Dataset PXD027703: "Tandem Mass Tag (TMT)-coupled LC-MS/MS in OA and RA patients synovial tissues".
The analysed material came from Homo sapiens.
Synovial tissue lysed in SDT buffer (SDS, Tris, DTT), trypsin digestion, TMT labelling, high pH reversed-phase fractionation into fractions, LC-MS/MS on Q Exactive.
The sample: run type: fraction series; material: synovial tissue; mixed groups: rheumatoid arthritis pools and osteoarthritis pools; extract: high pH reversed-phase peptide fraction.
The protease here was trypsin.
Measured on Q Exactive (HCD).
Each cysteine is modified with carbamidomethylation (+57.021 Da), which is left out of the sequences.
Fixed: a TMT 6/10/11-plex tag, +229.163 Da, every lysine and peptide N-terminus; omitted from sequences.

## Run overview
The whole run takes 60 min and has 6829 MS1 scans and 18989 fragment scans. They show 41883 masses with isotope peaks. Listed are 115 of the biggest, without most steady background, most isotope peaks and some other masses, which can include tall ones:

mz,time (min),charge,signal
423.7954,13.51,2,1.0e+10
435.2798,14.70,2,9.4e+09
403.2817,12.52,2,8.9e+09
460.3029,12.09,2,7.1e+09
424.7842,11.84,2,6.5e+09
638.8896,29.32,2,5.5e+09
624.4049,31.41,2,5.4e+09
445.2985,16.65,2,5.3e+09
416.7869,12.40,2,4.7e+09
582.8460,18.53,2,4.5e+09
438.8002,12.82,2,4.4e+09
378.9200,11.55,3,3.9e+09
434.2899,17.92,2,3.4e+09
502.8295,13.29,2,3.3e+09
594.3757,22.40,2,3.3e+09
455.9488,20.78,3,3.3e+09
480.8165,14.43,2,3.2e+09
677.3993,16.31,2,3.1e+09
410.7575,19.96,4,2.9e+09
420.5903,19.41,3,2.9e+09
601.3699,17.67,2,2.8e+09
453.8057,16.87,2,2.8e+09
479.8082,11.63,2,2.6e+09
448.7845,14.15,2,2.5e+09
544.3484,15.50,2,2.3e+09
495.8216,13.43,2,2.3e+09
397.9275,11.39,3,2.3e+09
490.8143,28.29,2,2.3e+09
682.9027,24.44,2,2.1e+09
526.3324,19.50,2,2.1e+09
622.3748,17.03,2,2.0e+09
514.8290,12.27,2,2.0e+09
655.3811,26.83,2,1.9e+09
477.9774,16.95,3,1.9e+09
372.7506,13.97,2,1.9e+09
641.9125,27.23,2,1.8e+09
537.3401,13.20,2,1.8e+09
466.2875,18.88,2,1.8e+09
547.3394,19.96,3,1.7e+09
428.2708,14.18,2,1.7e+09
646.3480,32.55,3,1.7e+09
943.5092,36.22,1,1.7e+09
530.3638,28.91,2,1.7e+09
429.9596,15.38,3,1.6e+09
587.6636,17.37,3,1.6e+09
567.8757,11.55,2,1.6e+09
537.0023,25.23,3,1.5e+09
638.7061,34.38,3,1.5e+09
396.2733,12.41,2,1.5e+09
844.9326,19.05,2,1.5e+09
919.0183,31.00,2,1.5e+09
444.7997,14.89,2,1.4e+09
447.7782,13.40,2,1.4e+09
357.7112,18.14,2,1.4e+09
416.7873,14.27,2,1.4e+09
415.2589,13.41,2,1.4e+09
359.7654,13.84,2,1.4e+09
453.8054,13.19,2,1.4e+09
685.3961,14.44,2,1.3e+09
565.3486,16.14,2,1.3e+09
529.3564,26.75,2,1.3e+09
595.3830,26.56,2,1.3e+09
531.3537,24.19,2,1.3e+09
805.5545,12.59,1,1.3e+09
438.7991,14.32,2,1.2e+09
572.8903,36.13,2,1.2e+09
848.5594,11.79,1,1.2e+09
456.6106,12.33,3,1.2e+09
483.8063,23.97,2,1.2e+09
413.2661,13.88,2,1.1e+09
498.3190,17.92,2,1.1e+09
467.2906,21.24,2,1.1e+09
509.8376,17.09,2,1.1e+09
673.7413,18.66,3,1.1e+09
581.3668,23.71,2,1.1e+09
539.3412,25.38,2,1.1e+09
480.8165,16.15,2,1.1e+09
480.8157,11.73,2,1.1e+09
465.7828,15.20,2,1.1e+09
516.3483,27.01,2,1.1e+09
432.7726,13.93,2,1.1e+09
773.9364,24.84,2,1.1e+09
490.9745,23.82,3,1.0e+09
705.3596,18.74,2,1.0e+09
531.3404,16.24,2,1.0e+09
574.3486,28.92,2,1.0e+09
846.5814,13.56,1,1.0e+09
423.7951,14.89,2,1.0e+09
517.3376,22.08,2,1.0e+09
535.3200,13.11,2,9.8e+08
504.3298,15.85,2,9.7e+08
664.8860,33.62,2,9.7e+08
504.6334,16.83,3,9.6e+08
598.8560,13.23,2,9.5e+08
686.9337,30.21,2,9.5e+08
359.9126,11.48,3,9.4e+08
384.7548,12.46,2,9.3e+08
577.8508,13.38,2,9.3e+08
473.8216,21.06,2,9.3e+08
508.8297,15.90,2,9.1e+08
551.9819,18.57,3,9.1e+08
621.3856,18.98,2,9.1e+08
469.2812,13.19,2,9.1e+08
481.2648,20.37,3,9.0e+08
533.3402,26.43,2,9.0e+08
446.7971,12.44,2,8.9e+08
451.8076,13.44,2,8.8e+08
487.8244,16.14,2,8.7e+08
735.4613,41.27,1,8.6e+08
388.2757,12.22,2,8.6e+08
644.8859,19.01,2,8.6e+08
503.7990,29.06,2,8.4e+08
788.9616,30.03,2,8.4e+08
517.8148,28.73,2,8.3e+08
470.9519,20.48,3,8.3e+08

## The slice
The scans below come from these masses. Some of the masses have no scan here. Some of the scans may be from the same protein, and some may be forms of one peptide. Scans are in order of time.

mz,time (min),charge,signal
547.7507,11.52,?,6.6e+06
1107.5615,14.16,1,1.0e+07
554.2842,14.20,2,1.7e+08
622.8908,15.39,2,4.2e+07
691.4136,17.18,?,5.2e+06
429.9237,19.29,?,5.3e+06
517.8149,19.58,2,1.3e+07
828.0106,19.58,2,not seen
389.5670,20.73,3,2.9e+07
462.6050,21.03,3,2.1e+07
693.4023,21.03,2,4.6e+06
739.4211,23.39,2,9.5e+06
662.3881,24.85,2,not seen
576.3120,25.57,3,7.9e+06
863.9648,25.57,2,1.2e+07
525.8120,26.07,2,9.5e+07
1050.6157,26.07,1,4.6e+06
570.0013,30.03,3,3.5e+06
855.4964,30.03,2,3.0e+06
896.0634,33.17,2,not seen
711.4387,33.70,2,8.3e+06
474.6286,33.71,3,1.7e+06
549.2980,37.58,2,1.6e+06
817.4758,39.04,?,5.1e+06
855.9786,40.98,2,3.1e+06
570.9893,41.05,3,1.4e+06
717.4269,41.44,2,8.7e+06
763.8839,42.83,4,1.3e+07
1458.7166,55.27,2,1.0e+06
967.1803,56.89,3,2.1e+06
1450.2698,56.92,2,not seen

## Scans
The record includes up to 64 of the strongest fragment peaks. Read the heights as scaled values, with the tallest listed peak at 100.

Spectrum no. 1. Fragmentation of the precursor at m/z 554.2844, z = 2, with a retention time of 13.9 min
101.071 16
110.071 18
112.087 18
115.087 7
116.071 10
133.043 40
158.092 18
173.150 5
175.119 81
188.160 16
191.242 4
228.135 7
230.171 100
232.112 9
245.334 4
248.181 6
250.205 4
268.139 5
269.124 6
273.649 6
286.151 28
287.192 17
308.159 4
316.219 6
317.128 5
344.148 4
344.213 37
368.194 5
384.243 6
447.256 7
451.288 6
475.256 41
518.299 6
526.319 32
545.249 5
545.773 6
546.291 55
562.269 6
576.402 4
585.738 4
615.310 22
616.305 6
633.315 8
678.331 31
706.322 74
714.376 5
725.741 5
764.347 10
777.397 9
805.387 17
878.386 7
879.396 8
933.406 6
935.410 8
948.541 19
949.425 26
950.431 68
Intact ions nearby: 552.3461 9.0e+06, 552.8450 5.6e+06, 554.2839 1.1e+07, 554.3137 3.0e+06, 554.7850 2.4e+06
ID: NMACVQR, 99%
Fragment annotation: y1 at 175.119 | y4 at 562.269 | y5 at 633.315 | y6 at 764.347 | b1 at 344.213 | b2 at 475.256 | b3 at 546.291 | b4 at 706.322 | b5 at 805.387 | y1-NH3 at 158.092 | y2-NH3 at 286.151 | y4-NH3 at 545.249 | a1 at 316.219 | a2 at 447.256 | a3 at 518.299 | a4 at 678.331 | a5 at 777.397 | precursor-NH3^2 at 545.773 | int(VQ) at 228.135 | Q immonium at 101.071 | R-NH3 immonium at 112.087 | C(cam) immonium at 133.043 | intact tag at 230.171

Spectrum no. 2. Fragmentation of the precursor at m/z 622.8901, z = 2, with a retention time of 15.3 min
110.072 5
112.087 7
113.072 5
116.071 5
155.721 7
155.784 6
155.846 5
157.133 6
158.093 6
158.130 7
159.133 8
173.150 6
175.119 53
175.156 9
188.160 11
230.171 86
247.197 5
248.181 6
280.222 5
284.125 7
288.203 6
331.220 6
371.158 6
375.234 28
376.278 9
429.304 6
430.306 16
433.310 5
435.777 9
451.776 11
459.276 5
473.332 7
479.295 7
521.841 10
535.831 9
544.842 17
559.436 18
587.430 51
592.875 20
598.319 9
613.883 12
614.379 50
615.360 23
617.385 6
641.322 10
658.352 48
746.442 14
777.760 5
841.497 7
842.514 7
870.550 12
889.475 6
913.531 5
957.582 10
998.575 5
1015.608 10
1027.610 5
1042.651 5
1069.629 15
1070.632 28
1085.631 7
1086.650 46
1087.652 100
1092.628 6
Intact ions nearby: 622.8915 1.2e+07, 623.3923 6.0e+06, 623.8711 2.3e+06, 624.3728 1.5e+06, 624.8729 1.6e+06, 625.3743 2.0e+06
ID: KPGESLR, 75%
Fragment annotation: y1 at 175.119 | y2 at 288.203 | y3 at 375.234 | y6 at 658.352 | b1 at 587.430 | b4 at 870.550 | b4^2 at 435.777 | b5 at 957.582 | b5^2 at 479.295 | b6^2 at 535.831 | y1-NH3 at 158.093 | y6-NH3 at 641.322 | a1 at 559.436 | precursor-H2O^2 at 613.883 | precursor-NH3^2 at 614.379 | int(PGE) at 284.125 | int(PGES) at 371.158 | R-NH3 immonium at 112.087 | intact tag at 230.171

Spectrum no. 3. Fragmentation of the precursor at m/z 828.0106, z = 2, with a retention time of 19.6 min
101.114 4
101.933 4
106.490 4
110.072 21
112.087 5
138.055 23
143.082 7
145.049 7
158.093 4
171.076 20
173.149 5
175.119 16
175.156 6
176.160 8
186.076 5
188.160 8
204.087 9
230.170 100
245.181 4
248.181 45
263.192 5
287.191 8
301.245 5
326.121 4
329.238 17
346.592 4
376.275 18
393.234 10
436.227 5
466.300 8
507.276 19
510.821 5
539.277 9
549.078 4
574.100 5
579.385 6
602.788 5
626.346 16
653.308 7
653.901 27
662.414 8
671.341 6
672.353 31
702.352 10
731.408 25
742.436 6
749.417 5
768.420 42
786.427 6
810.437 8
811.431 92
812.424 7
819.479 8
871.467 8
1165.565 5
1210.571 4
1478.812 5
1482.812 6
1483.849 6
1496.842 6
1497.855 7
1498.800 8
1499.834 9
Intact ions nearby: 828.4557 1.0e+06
ID: no confident match

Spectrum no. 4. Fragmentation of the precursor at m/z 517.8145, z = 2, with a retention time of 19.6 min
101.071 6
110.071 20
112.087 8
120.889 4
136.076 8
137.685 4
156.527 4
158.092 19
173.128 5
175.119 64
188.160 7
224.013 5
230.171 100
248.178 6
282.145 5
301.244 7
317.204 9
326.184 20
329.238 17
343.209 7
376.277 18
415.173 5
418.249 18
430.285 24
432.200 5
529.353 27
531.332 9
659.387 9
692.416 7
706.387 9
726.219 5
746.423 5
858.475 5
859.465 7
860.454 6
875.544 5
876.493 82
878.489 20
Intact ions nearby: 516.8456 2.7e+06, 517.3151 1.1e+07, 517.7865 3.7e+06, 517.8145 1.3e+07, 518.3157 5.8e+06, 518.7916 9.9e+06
ID: VTVYPAR, 90%
Fragment annotation: y1 at 175.119 | y3 at 343.209 | y6 at 706.387 | b1 at 329.238 | b2 at 430.285 | b3 at 529.353 | b4 at 692.416 | y1-NH3 at 158.092 | y3-NH3 at 326.184 | a1 at 301.244 | R-NH3 immonium at 112.087 | Y immonium at 136.076 | intact tag at 230.171

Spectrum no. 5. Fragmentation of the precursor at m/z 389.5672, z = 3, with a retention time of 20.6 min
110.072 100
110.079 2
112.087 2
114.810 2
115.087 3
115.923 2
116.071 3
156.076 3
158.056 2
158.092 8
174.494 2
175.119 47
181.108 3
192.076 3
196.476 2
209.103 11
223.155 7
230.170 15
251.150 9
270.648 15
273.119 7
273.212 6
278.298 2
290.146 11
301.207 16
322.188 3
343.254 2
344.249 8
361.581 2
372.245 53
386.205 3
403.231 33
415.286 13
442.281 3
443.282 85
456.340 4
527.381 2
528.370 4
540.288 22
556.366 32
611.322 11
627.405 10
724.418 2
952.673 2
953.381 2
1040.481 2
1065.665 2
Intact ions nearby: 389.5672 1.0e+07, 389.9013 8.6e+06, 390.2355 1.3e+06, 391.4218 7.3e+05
ID: AAALAHLDR, 99%
Fragment annotation: y1 at 175.119 | y2 at 290.146 | y3 at 403.231 | y4 at 540.288 | y4^2 at 270.648 | y5 at 611.322 | y6 at 724.418 | b1 at 301.207 | b2 at 372.245 | b3 at 443.282 | b4 at 556.366 | b5 at 627.405 | y1-NH3 at 158.092 | y2-NH3 at 273.119 | y3-NH3 at 386.205 | a1 at 273.212 | a2 at 344.249 | a3 at 415.286 | a4 at 528.370 | int(AH-CO) at 181.108 | int(AH) at 209.103 | int(HL-CO) at 223.155 | int(HL) at 251.150 | int(LAH) at 322.188 | H immonium at 110.072 | R-NH3 immonium at 112.087 | intact tag at 230.170

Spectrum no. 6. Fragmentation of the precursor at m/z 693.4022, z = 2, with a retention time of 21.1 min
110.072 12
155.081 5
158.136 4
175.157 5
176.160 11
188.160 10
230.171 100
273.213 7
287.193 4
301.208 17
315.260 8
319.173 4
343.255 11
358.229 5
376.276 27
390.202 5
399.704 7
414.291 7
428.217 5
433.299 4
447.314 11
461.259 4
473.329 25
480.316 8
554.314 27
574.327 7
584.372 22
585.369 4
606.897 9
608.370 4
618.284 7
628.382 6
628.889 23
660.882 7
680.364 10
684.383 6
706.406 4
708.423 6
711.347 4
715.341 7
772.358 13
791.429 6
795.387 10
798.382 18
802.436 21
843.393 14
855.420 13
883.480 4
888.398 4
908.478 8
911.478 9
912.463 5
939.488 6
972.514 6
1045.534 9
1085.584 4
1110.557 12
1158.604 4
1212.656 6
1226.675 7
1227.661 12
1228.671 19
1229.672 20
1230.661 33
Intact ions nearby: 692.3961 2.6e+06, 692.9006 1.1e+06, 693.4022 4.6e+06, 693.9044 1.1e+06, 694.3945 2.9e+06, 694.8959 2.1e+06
ID: AICLDHAK, 99%
Fragment annotation: y1 at 376.276 | y2 at 447.314 | y3 at 584.372 | y6 at 972.514 | b1 at 301.208 | b2 at 414.291 | b3 at 574.327 | b5 at 802.436 | b6 at 939.488 | a1 at 273.213 | H immonium at 110.072 | intact tag at 230.171
Further peaks fit a co-eluting peptide: IHLDCSGK, charge 2, m/z 694.39; its peaks: y2 at 433.299 | b2 at 480.316 | y4 at 680.364 | b4 at 708.423 | y5 at 795.387 | y7 at 1045.534

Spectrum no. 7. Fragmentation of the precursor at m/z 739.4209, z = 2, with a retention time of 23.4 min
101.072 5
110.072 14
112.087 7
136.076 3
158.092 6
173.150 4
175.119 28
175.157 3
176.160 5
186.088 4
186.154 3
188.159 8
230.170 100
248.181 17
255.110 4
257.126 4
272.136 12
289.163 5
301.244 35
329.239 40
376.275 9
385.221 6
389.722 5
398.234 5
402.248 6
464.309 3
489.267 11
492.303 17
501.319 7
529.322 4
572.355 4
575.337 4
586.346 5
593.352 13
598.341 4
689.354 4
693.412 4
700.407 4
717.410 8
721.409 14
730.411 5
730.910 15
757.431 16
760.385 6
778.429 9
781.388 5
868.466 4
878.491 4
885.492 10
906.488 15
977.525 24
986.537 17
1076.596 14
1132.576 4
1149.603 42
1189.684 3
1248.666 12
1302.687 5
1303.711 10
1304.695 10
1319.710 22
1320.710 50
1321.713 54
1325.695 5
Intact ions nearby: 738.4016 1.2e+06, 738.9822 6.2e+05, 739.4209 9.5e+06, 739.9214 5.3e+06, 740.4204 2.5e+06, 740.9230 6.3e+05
ID: VYTQGQAVLNR, 99%
Fragment annotation: y1 at 175.119 | y2 at 289.163 | y3 at 402.248 | y4 at 501.319 | y5 at 572.355 | y6 at 700.407 | y7 at 757.431 | y8 at 885.492 | y9 at 986.537 | y10 at 1149.603 | b1 at 329.239 | b2 at 492.303 | b3 at 593.352 | b4 at 721.409 | b5 at 778.429 | b6 at 906.488 | b7 at 977.525 | b8 at 1076.596 | b9 at 1189.684 | b10 at 1303.711 | y1-NH3 at 158.092 | y2-NH3 at 272.136 | y3-NH3 at 385.221 | y8-NH3 at 868.466 | y10-NH3 at 1132.576 | b3-H2O at 575.337 | a1 at 301.244 | a2 at 464.309 | a4 at 693.412 | a6 at 878.491 | precursor-H2O^2 at 730.411 | precursor-NH3^2 at 730.910 | int(QG) at 186.088 | int(GQA) at 257.126 | Q immonium at 101.072 | R-NH3 immonium at 112.087 | Y immonium at 136.076 | intact tag at 230.170

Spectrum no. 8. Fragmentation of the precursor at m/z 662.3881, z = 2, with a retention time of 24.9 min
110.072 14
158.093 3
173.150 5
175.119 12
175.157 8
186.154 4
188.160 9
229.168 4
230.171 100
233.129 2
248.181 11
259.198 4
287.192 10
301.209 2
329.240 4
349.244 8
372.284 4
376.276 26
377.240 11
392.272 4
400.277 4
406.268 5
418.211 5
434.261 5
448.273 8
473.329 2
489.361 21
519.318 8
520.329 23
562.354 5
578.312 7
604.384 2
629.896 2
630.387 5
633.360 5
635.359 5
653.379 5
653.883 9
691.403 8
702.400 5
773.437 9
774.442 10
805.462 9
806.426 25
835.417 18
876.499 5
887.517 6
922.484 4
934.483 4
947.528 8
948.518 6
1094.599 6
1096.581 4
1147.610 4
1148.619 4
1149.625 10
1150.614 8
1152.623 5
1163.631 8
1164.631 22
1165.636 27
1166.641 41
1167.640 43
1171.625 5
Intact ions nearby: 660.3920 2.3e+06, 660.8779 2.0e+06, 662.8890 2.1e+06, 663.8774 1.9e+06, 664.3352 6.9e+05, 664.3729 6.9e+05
ID: FAANSDLK, 99%
Fragment annotation: y1 at 376.276 | y2 at 489.361 | y3 at 604.384 | y5 at 805.462 | y6 at 876.499 | y7 at 947.528 | b1 at 377.240 | b2 at 448.273 | b3 at 519.318 | b4 at 633.360 | b6 at 835.417 | b7 at 948.518 | a1 at 349.244 | precursor-H2O^2 at 653.379 | precursor-NH3^2 at 653.883 | intact tag at 230.171

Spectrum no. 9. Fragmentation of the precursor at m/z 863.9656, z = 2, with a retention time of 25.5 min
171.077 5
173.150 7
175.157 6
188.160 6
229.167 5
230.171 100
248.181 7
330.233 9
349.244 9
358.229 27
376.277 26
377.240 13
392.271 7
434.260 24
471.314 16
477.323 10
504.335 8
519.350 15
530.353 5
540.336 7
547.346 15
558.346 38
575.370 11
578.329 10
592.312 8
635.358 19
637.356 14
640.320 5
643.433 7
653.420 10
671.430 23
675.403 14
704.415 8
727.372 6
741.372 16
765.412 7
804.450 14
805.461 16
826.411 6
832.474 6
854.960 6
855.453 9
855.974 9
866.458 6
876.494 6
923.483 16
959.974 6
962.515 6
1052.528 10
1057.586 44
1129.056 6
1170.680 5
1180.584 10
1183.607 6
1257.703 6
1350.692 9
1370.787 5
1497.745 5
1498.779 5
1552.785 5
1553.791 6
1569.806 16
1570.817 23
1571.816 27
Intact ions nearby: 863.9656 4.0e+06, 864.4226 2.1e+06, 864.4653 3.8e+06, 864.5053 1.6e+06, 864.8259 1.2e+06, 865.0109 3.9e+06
ID: FGIQEGTQCTK, 99%
Fragment annotation: y1 at 376.277 | y2 at 477.323 | y3 at 637.356 | y4 at 765.412 | y5 at 866.458 | y6 at 923.483 | y7 at 1052.528 | y8 at 1180.584 | y10 at 1350.692 | b1 at 377.240 | b2 at 434.260 | b3 at 547.346 | b4 at 675.403 | b5 at 804.450 | b7 at 962.515 | a1 at 349.244 | a3 at 519.350 | precursor-H2O^2 at 854.960 | precursor-NH3^2 at 855.453 | intact tag at 230.171

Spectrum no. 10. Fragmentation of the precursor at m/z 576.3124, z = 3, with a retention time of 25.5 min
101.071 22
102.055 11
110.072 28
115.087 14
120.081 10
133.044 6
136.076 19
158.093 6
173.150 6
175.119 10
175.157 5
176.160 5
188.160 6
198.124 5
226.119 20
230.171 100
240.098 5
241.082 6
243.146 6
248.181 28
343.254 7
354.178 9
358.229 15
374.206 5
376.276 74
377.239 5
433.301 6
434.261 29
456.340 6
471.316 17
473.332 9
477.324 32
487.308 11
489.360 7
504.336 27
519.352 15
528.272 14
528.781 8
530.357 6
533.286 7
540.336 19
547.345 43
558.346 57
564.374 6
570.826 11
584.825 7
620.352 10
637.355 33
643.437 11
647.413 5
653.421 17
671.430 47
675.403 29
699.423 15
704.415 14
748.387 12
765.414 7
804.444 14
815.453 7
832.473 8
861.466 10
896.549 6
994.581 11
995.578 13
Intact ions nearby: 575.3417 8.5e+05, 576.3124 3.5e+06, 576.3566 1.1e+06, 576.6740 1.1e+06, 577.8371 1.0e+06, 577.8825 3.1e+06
Same neutral mass as scan 9, at another charge and at about the same time. Shared peaks include that scan's b2, b3, b4, b5, y1, y2, y3 and y4.
ID: FGIQEGTQCTK, 99%
Fragment annotation: y1 at 376.276 | y2 at 477.324 | y3 at 637.355 | y4 at 765.414 | b1 at 377.239 | b2 at 434.261 | b3 at 547.345 | b4 at 675.403 | b5 at 804.444 | b6 at 861.466 | y4-NH3 at 748.387 | y4-H2O^2 at 374.206 | a3 at 519.352 | a4 at 647.413 | Q immonium at 101.071 | E immonium at 102.055 | F immonium at 120.081 | C(cam) immonium at 133.044 | intact tag at 230.171

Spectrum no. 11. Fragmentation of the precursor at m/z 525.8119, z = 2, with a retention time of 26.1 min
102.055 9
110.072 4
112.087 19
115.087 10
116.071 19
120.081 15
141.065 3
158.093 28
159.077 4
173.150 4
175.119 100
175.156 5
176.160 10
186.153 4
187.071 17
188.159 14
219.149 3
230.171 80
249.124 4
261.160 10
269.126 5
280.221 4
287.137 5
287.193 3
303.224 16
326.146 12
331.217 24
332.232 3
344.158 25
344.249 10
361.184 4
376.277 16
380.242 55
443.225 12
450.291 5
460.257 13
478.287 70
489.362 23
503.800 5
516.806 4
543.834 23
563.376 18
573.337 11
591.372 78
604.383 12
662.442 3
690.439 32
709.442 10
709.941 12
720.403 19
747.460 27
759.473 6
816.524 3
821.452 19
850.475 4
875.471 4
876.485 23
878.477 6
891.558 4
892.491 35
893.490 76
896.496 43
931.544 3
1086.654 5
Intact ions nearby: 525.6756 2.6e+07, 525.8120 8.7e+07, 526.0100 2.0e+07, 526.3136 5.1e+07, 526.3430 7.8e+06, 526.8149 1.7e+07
ID: TFLVGER, 99%
Fragment annotation: y1 at 175.119 | y3 at 361.184 | y4 at 460.257 | y5 at 573.337 | y6 at 720.403 | b1 at 331.217 | b2 at 478.287 | b3 at 591.372 | b4 at 690.439 | b5 at 747.460 | y1-NH3 at 158.093 | y2-NH3 at 287.137 | y3-NH3 at 344.158 | y4-NH3 at 443.225 | a1 at 303.224 | a2 at 450.291 | a3 at 563.376 | a4 at 662.442 | precursor-H2O^2 at 516.806 | int(GE-CO) at 159.077 | int(GE) at 187.071 | int(FL) at 261.160 | E immonium at 102.055 | R-NH3 immonium at 112.087 | F immonium at 120.081 | intact tag at 230.171

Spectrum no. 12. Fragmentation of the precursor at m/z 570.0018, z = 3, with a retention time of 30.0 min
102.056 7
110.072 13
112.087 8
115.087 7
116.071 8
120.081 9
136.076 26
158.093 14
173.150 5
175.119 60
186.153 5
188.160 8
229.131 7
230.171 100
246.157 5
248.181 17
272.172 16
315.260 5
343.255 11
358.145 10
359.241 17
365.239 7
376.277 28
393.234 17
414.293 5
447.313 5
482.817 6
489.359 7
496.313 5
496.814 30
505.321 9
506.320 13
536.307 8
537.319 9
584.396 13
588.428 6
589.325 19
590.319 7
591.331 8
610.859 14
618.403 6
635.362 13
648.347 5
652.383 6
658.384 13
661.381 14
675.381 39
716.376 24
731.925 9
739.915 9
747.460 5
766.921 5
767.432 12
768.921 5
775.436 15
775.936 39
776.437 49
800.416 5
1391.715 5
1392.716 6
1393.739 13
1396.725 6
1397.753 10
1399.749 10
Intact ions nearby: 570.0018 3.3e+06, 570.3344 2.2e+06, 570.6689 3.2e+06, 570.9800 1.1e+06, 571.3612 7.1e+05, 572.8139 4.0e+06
ID: YLEKPMEIAR, 99%
Fragment annotation: y1 at 175.119 | y2 at 246.157 | y3 at 359.241 | y6 at 716.376 | y7^2 at 537.319 | y9^2 at 658.384 | b1 at 393.234 | b2 at 506.320 | b3 at 635.362 | b4^2 at 496.814 | b6^2 at 610.859 | b7^2 at 675.381 | b8^2 at 731.925 | y1-NH3 at 158.093 | y2-NH3 at 229.131 | a1 at 365.239 | int(PME) at 358.145 | E immonium at 102.056 | R-NH3 immonium at 112.087 | Y immonium at 136.076 | intact tag at 230.171

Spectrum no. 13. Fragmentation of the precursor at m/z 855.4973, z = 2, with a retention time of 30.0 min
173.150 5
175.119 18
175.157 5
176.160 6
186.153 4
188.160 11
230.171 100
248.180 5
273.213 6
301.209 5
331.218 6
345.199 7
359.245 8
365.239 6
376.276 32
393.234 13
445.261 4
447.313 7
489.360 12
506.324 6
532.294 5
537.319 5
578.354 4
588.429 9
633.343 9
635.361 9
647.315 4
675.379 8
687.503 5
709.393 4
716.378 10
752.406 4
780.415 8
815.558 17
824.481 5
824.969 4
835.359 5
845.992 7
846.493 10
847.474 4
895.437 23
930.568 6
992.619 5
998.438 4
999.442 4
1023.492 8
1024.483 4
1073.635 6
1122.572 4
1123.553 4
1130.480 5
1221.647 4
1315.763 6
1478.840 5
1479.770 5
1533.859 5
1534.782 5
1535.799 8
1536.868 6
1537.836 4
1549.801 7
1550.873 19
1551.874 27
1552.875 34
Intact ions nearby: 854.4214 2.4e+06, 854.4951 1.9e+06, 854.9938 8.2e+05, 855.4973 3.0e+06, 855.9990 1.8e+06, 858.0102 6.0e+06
ID: YLEKPMEIAR with an M+2 precursor, 99%
Fragment annotation: y1 at 175.119 | y3 at 359.245 | y6 at 716.378 | y7 at 1073.635 | y7^2 at 537.319 | y9 at 1315.763 | b1 at 393.234 | b2 at 506.324 | b3 at 635.361 | b4 at 992.619 | b7^2 at 675.379 | a1 at 365.239 | precursor-NH3^2 at 845.992 | intact tag at 230.171 | precursor-NH3^2 iso1 at 846.493

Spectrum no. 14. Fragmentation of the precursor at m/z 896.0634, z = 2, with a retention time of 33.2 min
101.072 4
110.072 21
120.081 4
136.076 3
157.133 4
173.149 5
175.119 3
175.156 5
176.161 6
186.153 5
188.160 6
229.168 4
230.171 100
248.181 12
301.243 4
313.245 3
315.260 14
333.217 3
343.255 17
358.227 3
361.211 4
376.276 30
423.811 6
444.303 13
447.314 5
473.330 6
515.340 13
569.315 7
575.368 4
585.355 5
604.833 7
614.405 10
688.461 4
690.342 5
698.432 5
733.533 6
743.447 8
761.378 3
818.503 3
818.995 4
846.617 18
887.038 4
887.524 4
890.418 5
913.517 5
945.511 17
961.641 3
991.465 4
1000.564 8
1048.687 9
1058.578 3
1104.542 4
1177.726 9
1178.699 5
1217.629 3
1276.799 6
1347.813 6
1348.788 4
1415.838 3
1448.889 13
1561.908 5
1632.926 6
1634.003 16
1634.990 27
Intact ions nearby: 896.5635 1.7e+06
ID: LTAVESDLKK, 99%
Fragment annotation: y1 at 376.276 | y2 at 733.533 | y3 at 846.617 | y4 at 961.641 | y5 at 1048.687 | y6 at 1177.726 | y7 at 1276.799 | y8 at 1347.813 | y9 at 1448.889 | b1 at 343.255 | b2 at 444.303 | b3 at 515.340 | b4 at 614.405 | b5 at 743.447 | b7 at 945.511 | b8 at 1058.578 | b9 at 1415.838 | a1 at 315.260 | intact tag at 230.171

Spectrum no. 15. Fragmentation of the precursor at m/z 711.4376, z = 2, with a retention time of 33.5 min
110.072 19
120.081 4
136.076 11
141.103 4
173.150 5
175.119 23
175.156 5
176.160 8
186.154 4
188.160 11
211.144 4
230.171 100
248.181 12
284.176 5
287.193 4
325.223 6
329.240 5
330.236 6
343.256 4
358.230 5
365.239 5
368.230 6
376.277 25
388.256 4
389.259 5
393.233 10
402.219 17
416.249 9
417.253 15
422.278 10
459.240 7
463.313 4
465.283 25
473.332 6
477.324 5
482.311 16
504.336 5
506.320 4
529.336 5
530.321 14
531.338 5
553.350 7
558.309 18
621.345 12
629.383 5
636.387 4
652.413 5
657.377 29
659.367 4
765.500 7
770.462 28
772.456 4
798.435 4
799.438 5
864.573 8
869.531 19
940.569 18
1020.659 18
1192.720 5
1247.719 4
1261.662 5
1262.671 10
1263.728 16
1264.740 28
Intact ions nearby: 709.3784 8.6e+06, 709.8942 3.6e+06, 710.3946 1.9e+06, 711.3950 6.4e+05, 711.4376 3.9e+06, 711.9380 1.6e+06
ID: GDGVVLVAPPLR, 99%
Fragment annotation: y1 at 175.119 | y4 at 482.311 | y5 at 553.350 | y6 at 652.413 | y7 at 765.500 | y8 at 864.573 | y10 at 1020.659 | b1 at 287.193 | b2 at 402.219 | b3 at 459.240 | b4 at 558.309 | b5 at 657.377 | b6 at 770.462 | b7 at 869.531 | b8 at 940.569 | y3-NH3 at 368.230 | y4-NH3 at 465.283 | a5 at 629.383 | intact tag at 230.171

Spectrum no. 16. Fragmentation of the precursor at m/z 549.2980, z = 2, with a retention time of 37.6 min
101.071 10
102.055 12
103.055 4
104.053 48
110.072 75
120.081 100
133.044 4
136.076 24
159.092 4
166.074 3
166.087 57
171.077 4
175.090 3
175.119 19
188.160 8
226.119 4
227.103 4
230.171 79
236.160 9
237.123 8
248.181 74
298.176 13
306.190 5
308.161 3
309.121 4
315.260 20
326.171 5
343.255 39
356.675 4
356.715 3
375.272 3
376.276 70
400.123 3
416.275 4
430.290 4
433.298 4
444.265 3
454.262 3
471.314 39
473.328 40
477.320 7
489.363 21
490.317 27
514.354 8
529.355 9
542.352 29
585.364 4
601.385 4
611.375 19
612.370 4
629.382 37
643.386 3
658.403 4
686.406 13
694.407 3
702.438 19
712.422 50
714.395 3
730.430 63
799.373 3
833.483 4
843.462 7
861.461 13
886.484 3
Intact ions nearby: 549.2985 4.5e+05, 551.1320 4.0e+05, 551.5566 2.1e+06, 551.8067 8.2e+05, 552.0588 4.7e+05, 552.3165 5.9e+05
ID: IQASTMAF, 99%
Fragment annotation: y1 at 166.087 | y2 at 237.123 | b1 at 343.255 | b2 at 471.314 | b3 at 542.352 | b4 at 629.382 | b5 at 730.430 | b4-H2O at 611.375 | b5-H2O at 712.422 | b6-H2O at 843.462 | a1 at 315.260 | a3 at 514.354 | a4 at 601.385 | a5 at 702.438 | Q immonium at 101.071 | M immonium at 104.053 | F immonium at 120.081 | intact tag at 230.171

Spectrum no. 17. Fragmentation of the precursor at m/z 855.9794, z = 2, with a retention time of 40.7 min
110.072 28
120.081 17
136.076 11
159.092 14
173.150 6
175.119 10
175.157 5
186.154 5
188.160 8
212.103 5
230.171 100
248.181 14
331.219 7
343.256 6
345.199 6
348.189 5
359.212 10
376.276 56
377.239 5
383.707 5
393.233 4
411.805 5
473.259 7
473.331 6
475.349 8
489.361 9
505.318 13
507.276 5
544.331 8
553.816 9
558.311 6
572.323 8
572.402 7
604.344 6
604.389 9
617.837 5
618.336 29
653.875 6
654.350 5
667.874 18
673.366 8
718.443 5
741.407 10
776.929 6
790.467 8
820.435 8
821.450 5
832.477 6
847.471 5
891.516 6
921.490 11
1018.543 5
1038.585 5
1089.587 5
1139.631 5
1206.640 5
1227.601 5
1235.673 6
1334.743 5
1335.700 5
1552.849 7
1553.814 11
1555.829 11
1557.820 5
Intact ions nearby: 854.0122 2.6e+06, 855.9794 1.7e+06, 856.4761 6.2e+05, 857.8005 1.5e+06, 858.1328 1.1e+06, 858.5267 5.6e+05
ID: EGGVTFTWVEK, 99%
Fragment annotation: y1 at 376.276 | y2 at 505.318 | y3 at 604.389 | y4 at 790.467 | y5 at 891.516 | y6 at 1038.585 | y7 at 1139.631 | b1 at 359.212 | b3 at 473.259 | b4 at 572.323 | b5 at 673.366 | b6 at 820.435 | b7 at 921.490 | b9 at 1206.640 | y10-H2O at 1334.743 | y10-H2O^2 at 667.874 | a1 at 331.219 | a4 at 544.331 | precursor-NH3^2 at 847.471 | F immonium at 120.081 | W immonium at 159.092 | intact tag at 230.171

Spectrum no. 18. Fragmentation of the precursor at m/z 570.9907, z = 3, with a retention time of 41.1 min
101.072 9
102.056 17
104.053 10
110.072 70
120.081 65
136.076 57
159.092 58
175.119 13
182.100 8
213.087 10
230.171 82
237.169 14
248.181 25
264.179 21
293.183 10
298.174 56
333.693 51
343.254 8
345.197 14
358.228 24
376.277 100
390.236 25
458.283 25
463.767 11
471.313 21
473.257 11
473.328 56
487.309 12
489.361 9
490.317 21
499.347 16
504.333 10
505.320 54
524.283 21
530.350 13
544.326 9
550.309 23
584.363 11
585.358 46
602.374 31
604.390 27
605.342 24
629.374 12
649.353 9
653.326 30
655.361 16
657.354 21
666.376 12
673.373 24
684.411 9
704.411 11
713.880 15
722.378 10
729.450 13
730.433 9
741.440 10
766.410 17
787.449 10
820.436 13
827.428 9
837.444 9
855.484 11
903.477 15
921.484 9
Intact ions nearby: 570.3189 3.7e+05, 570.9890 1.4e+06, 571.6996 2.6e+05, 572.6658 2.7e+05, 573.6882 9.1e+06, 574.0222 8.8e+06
The same neutral mass as scan 17, at another charge and at about the same time. Shared peaks include that scan's b3, b5, b6, b7, y1, y2 and y3.
ID: EGGVTFTWVEK, 99%
Fragment annotation: y1 at 376.277 | y2 at 505.320 | y3 at 604.390 | b3 at 473.257 | b5 at 673.373 | b6 at 820.436 | b7 at 921.484 | y2-H2O at 487.309 | b5-H2O at 655.361 | b7-H2O at 903.477 | E immonium at 102.056 | F immonium at 120.081 | W immonium at 159.092 | intact tag at 230.171

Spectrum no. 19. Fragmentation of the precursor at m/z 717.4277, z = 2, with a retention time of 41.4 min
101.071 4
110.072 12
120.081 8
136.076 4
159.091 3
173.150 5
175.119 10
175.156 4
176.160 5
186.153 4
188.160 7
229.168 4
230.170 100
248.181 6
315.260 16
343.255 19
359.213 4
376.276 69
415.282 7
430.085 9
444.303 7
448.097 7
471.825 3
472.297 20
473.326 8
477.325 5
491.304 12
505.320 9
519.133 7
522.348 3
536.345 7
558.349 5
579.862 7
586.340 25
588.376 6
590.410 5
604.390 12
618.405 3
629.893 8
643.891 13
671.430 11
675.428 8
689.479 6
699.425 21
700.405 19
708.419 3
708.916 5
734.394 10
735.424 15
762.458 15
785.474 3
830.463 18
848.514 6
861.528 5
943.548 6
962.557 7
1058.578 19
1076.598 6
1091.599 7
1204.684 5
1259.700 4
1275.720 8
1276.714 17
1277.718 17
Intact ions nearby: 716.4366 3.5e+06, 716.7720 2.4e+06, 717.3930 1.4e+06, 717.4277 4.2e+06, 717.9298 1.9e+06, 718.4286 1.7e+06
ID: LENLMLDK, 99%
Fragment annotation: y1 at 376.276 | y2 at 491.304 | y3 at 604.390 | y4 at 735.424 | y5 at 848.514 | y6 at 962.557 | y7 at 1091.599 | b1 at 343.255 | b2 at 472.297 | b3 at 586.340 | b4 at 699.425 | b5 at 830.463 | b6 at 943.548 | b7 at 1058.578 | y4-H2O^2 at 359.213 | a1 at 315.260 | a2 at 444.303 | a3 at 558.349 | a4 at 671.430 | precursor-H2O^2 at 708.419 | precursor-NH3^2 at 708.916 | intact tag at 230.170
Further peaks fit a co-eluting peptide: LKELESQVSGLEK, charge 3, m/z 716.43; its peaks: y2 at 505.320 | y3 at 618.405 | y4 at 675.428 | y5 at 762.458 | y6 at 861.528

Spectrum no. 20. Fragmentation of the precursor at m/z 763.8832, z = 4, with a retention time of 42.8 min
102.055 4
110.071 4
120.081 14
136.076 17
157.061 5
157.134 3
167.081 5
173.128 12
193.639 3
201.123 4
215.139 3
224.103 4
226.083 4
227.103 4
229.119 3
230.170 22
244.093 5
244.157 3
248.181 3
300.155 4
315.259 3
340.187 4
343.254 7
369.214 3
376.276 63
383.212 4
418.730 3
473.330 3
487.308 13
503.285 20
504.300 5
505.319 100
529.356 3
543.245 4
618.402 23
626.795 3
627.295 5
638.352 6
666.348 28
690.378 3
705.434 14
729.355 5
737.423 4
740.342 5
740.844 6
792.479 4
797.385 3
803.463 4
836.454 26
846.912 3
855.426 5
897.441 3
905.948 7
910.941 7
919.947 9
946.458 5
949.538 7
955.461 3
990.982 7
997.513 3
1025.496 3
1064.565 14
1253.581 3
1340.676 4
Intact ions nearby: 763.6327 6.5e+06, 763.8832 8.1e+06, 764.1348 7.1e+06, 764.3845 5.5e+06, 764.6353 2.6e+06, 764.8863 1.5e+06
ID: LCYVALDFEQEM[Oxidation]ATVASSSSLEK, 90%
Fragment annotation: y1 at 376.276 | y2 at 505.319 | y3 at 618.402 | y4 at 705.434 | b1 at 343.254 | b2 at 503.285 | b3 at 666.348 | b5 at 836.454 | b6 at 949.538 | b7 at 1064.565 | b9 at 1340.676 | y2-H2O at 487.308 | y2-H2O^2 at 244.157 | a1 at 315.259 | a3 at 638.352 | int(TV-CO) at 173.128 | int(TV) at 201.123 | int(LD) at 229.119 | int(ALD) at 300.155 | E immonium at 102.055 | F immonium at 120.081 | Y immonium at 136.076 | intact tag at 230.170

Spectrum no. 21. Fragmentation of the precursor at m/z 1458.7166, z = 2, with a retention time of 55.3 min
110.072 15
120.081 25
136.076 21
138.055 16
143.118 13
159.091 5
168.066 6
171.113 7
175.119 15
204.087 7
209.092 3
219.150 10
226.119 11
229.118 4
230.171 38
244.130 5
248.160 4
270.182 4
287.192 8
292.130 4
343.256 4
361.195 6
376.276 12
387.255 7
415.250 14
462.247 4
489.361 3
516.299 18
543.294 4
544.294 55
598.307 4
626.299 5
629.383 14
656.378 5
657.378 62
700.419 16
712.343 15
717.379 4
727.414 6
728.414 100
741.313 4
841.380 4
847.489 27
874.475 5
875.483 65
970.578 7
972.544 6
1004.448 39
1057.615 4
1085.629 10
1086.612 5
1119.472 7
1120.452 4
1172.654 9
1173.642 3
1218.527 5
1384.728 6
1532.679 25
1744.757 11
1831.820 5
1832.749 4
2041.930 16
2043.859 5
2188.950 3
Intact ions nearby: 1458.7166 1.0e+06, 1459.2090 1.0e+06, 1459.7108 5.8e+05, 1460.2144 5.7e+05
ID: GQELAFPLSPDWQVDYESYTWR, 90%
Fragment annotation: y1 at 175.119 | y2 at 361.195 | y3 at 462.247 | y5 at 712.343 | y6 at 841.380 | y7 at 1004.448 | y8 at 1119.472 | y11 at 1532.679 | y13 at 1744.757 | y16 at 2041.930 | b1 at 287.192 | b2 at 415.250 | b3 at 544.294 | b4 at 657.378 | b5 at 728.414 | b6 at 875.483 | b7 at 972.544 | b8 at 1085.629 | b9 at 1172.654 | b11 at 1384.728 | a2 at 387.255 | a3 at 516.299 | a4 at 629.383 | a5 at 700.419 | a6 at 847.489 | F immonium at 120.081 | Y immonium at 136.076 | W immonium at 159.091 | intact tag at 230.171

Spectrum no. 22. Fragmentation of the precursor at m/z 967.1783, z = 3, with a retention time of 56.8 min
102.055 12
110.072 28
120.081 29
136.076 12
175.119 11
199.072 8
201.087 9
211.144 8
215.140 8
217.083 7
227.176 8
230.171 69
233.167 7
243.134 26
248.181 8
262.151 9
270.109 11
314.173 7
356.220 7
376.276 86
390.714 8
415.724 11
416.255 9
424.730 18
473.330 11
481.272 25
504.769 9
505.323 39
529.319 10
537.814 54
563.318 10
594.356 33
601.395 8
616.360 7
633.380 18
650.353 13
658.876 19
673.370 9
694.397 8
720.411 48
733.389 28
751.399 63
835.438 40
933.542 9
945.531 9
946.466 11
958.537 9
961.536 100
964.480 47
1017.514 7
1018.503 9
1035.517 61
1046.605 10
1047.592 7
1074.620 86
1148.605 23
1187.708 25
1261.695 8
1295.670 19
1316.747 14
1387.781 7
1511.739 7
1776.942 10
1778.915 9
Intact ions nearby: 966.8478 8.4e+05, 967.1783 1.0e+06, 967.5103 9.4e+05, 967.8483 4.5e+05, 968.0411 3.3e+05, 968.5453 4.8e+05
ID: WFSTPLLLEASEFLAEDSQEK with an M+1 precursor, 99%
Fragment annotation: y1 at 376.276 | y2 at 505.323 | y3 at 633.380 | y4 at 720.411 | y5 at 835.438 | y6 at 964.480 | y7 at 1035.517 | y8 at 1148.605 | y9 at 1295.670 | y11 at 1511.739 | b2 at 563.318 | b3 at 650.353 | b4 at 751.399 | b6 at 961.536 | b7 at 1074.620 | b8 at 1187.708 | b9 at 1316.747 | b10 at 1387.781 | y6-H2O at 946.466 | y7-H2O at 1017.514 | b4-H2O at 733.389 | a6 at 933.542 | int(SE-H2O) at 199.072 | int(EA) at 201.087 | int(PL) at 211.144 | int(LE-CO) at 215.140 | int(SE) at 217.083 | int(LL) at 227.176 | int(LE) at 243.134 | int(LEA) at 314.173 | int(LLE) at 356.220 | E immonium at 102.055 | F immonium at 120.081 | intact tag at 230.171

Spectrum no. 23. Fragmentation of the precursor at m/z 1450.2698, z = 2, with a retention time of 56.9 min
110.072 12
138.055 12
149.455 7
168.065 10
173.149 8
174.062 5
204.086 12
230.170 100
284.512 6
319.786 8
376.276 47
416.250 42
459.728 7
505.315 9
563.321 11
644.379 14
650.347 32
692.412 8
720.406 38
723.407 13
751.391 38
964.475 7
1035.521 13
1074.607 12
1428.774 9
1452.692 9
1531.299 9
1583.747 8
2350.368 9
ID: WFSTPLLLEASEFLAEDSQEK with an M+1 precursor, 99%
Fragment annotation: y1 at 376.276 | y2 at 505.315 | y4 at 720.406 | y6 at 964.475 | y7 at 1035.521 | b1 at 416.250 | b2 at 563.321 | b3 at 650.347 | b4 at 751.391 | b7 at 1074.607 | intact tag at 230.170

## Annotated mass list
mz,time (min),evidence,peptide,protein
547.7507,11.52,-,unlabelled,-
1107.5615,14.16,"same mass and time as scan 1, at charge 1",NMACVQR,TAGLN2
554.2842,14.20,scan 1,NMACVQR,TAGLN2
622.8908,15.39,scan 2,KPGESLR (uncertain),"IGHV5-10-1, if the peptide is right"
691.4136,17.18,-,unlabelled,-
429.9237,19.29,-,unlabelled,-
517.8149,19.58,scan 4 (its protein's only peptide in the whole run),VTVYPAR,HLA-DRB5 (rests on one peptide)
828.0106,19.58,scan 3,unlabelled,-
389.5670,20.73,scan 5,AAALAHLDR,AOC3 (or a close relative)
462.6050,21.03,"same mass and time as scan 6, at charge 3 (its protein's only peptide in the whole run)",AICLDHAK,USP9X (rests on one peptide)
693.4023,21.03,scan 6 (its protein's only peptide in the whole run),AICLDHAK,USP9X (rests on one peptide)
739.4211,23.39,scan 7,VYTQGQAVLNR,RNPEP
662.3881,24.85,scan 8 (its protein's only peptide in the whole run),FAANSDLK,ADPGK (rests on one peptide)
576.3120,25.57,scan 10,FGIQEGTQCTK,COLEC12
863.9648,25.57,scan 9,FGIQEGTQCTK,COLEC12
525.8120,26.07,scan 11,TFLVGER,EEF1G
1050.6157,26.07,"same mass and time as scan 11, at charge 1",TFLVGER,EEF1G
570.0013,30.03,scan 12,YLEKPMEIAR,STAT3
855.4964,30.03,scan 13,YLEKPMEIAR with an M+2 precursor,STAT3
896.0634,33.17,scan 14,LTAVESDLKK,COLEC12
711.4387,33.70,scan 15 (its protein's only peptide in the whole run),GDGVVLVAPPLR,LSM3 (rests on one peptide)
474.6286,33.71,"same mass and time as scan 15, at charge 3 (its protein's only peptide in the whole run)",GDGVVLVAPPLR,LSM3 (rests on one peptide)
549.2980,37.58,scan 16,IQASTMAF,TAGLN2
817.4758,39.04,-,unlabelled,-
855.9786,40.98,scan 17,EGGVTFTWVEK,STAT3
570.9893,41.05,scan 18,EGGVTFTWVEK,STAT3
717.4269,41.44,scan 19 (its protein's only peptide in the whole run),LENLMLDK,AKT2 (or a close relative) (rests on one peptide)
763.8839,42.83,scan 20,LCYVALDFEQEM[Oxidation]ATVASSSSLEK,POTEF
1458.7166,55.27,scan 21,GQELAFPLSPDWQVDYESYTWR,EEF1G
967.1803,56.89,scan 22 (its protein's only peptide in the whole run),WFSTPLLLEASEFLAEDSQEK with an M+1 precursor,UGGT1 (rests on one peptide)
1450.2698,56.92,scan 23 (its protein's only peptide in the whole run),WFSTPLLLEASEFLAEDSQEK with an M+1 precursor,UGGT1 (rests on one peptide)

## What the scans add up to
- Scans 1 and 16: 2 peptides of Transgelin-2 (TAGLN2, P37802). These scans cover residues 80-87 and 121-127 of its 199 residues.
- Scans 9, 10 and 14: 2 peptides of Collectin-12 (COLEC12, Q5KU26). These scans cover residues 19-29 and 83-92 of its 742 residues.
- Scans 11 and 21: 2 peptides of Elongation factor 1-gamma (EEF1G, P26641). These scans cover residues 150-156 and 379-400 of its 437 residues.
- Scans 12, 13, 17 and 18: 2 peptides of Signal transducer and activator of transcription 3 (STAT3, P40763). These scans cover residues 94-103 and 616-626 of its 770 residues.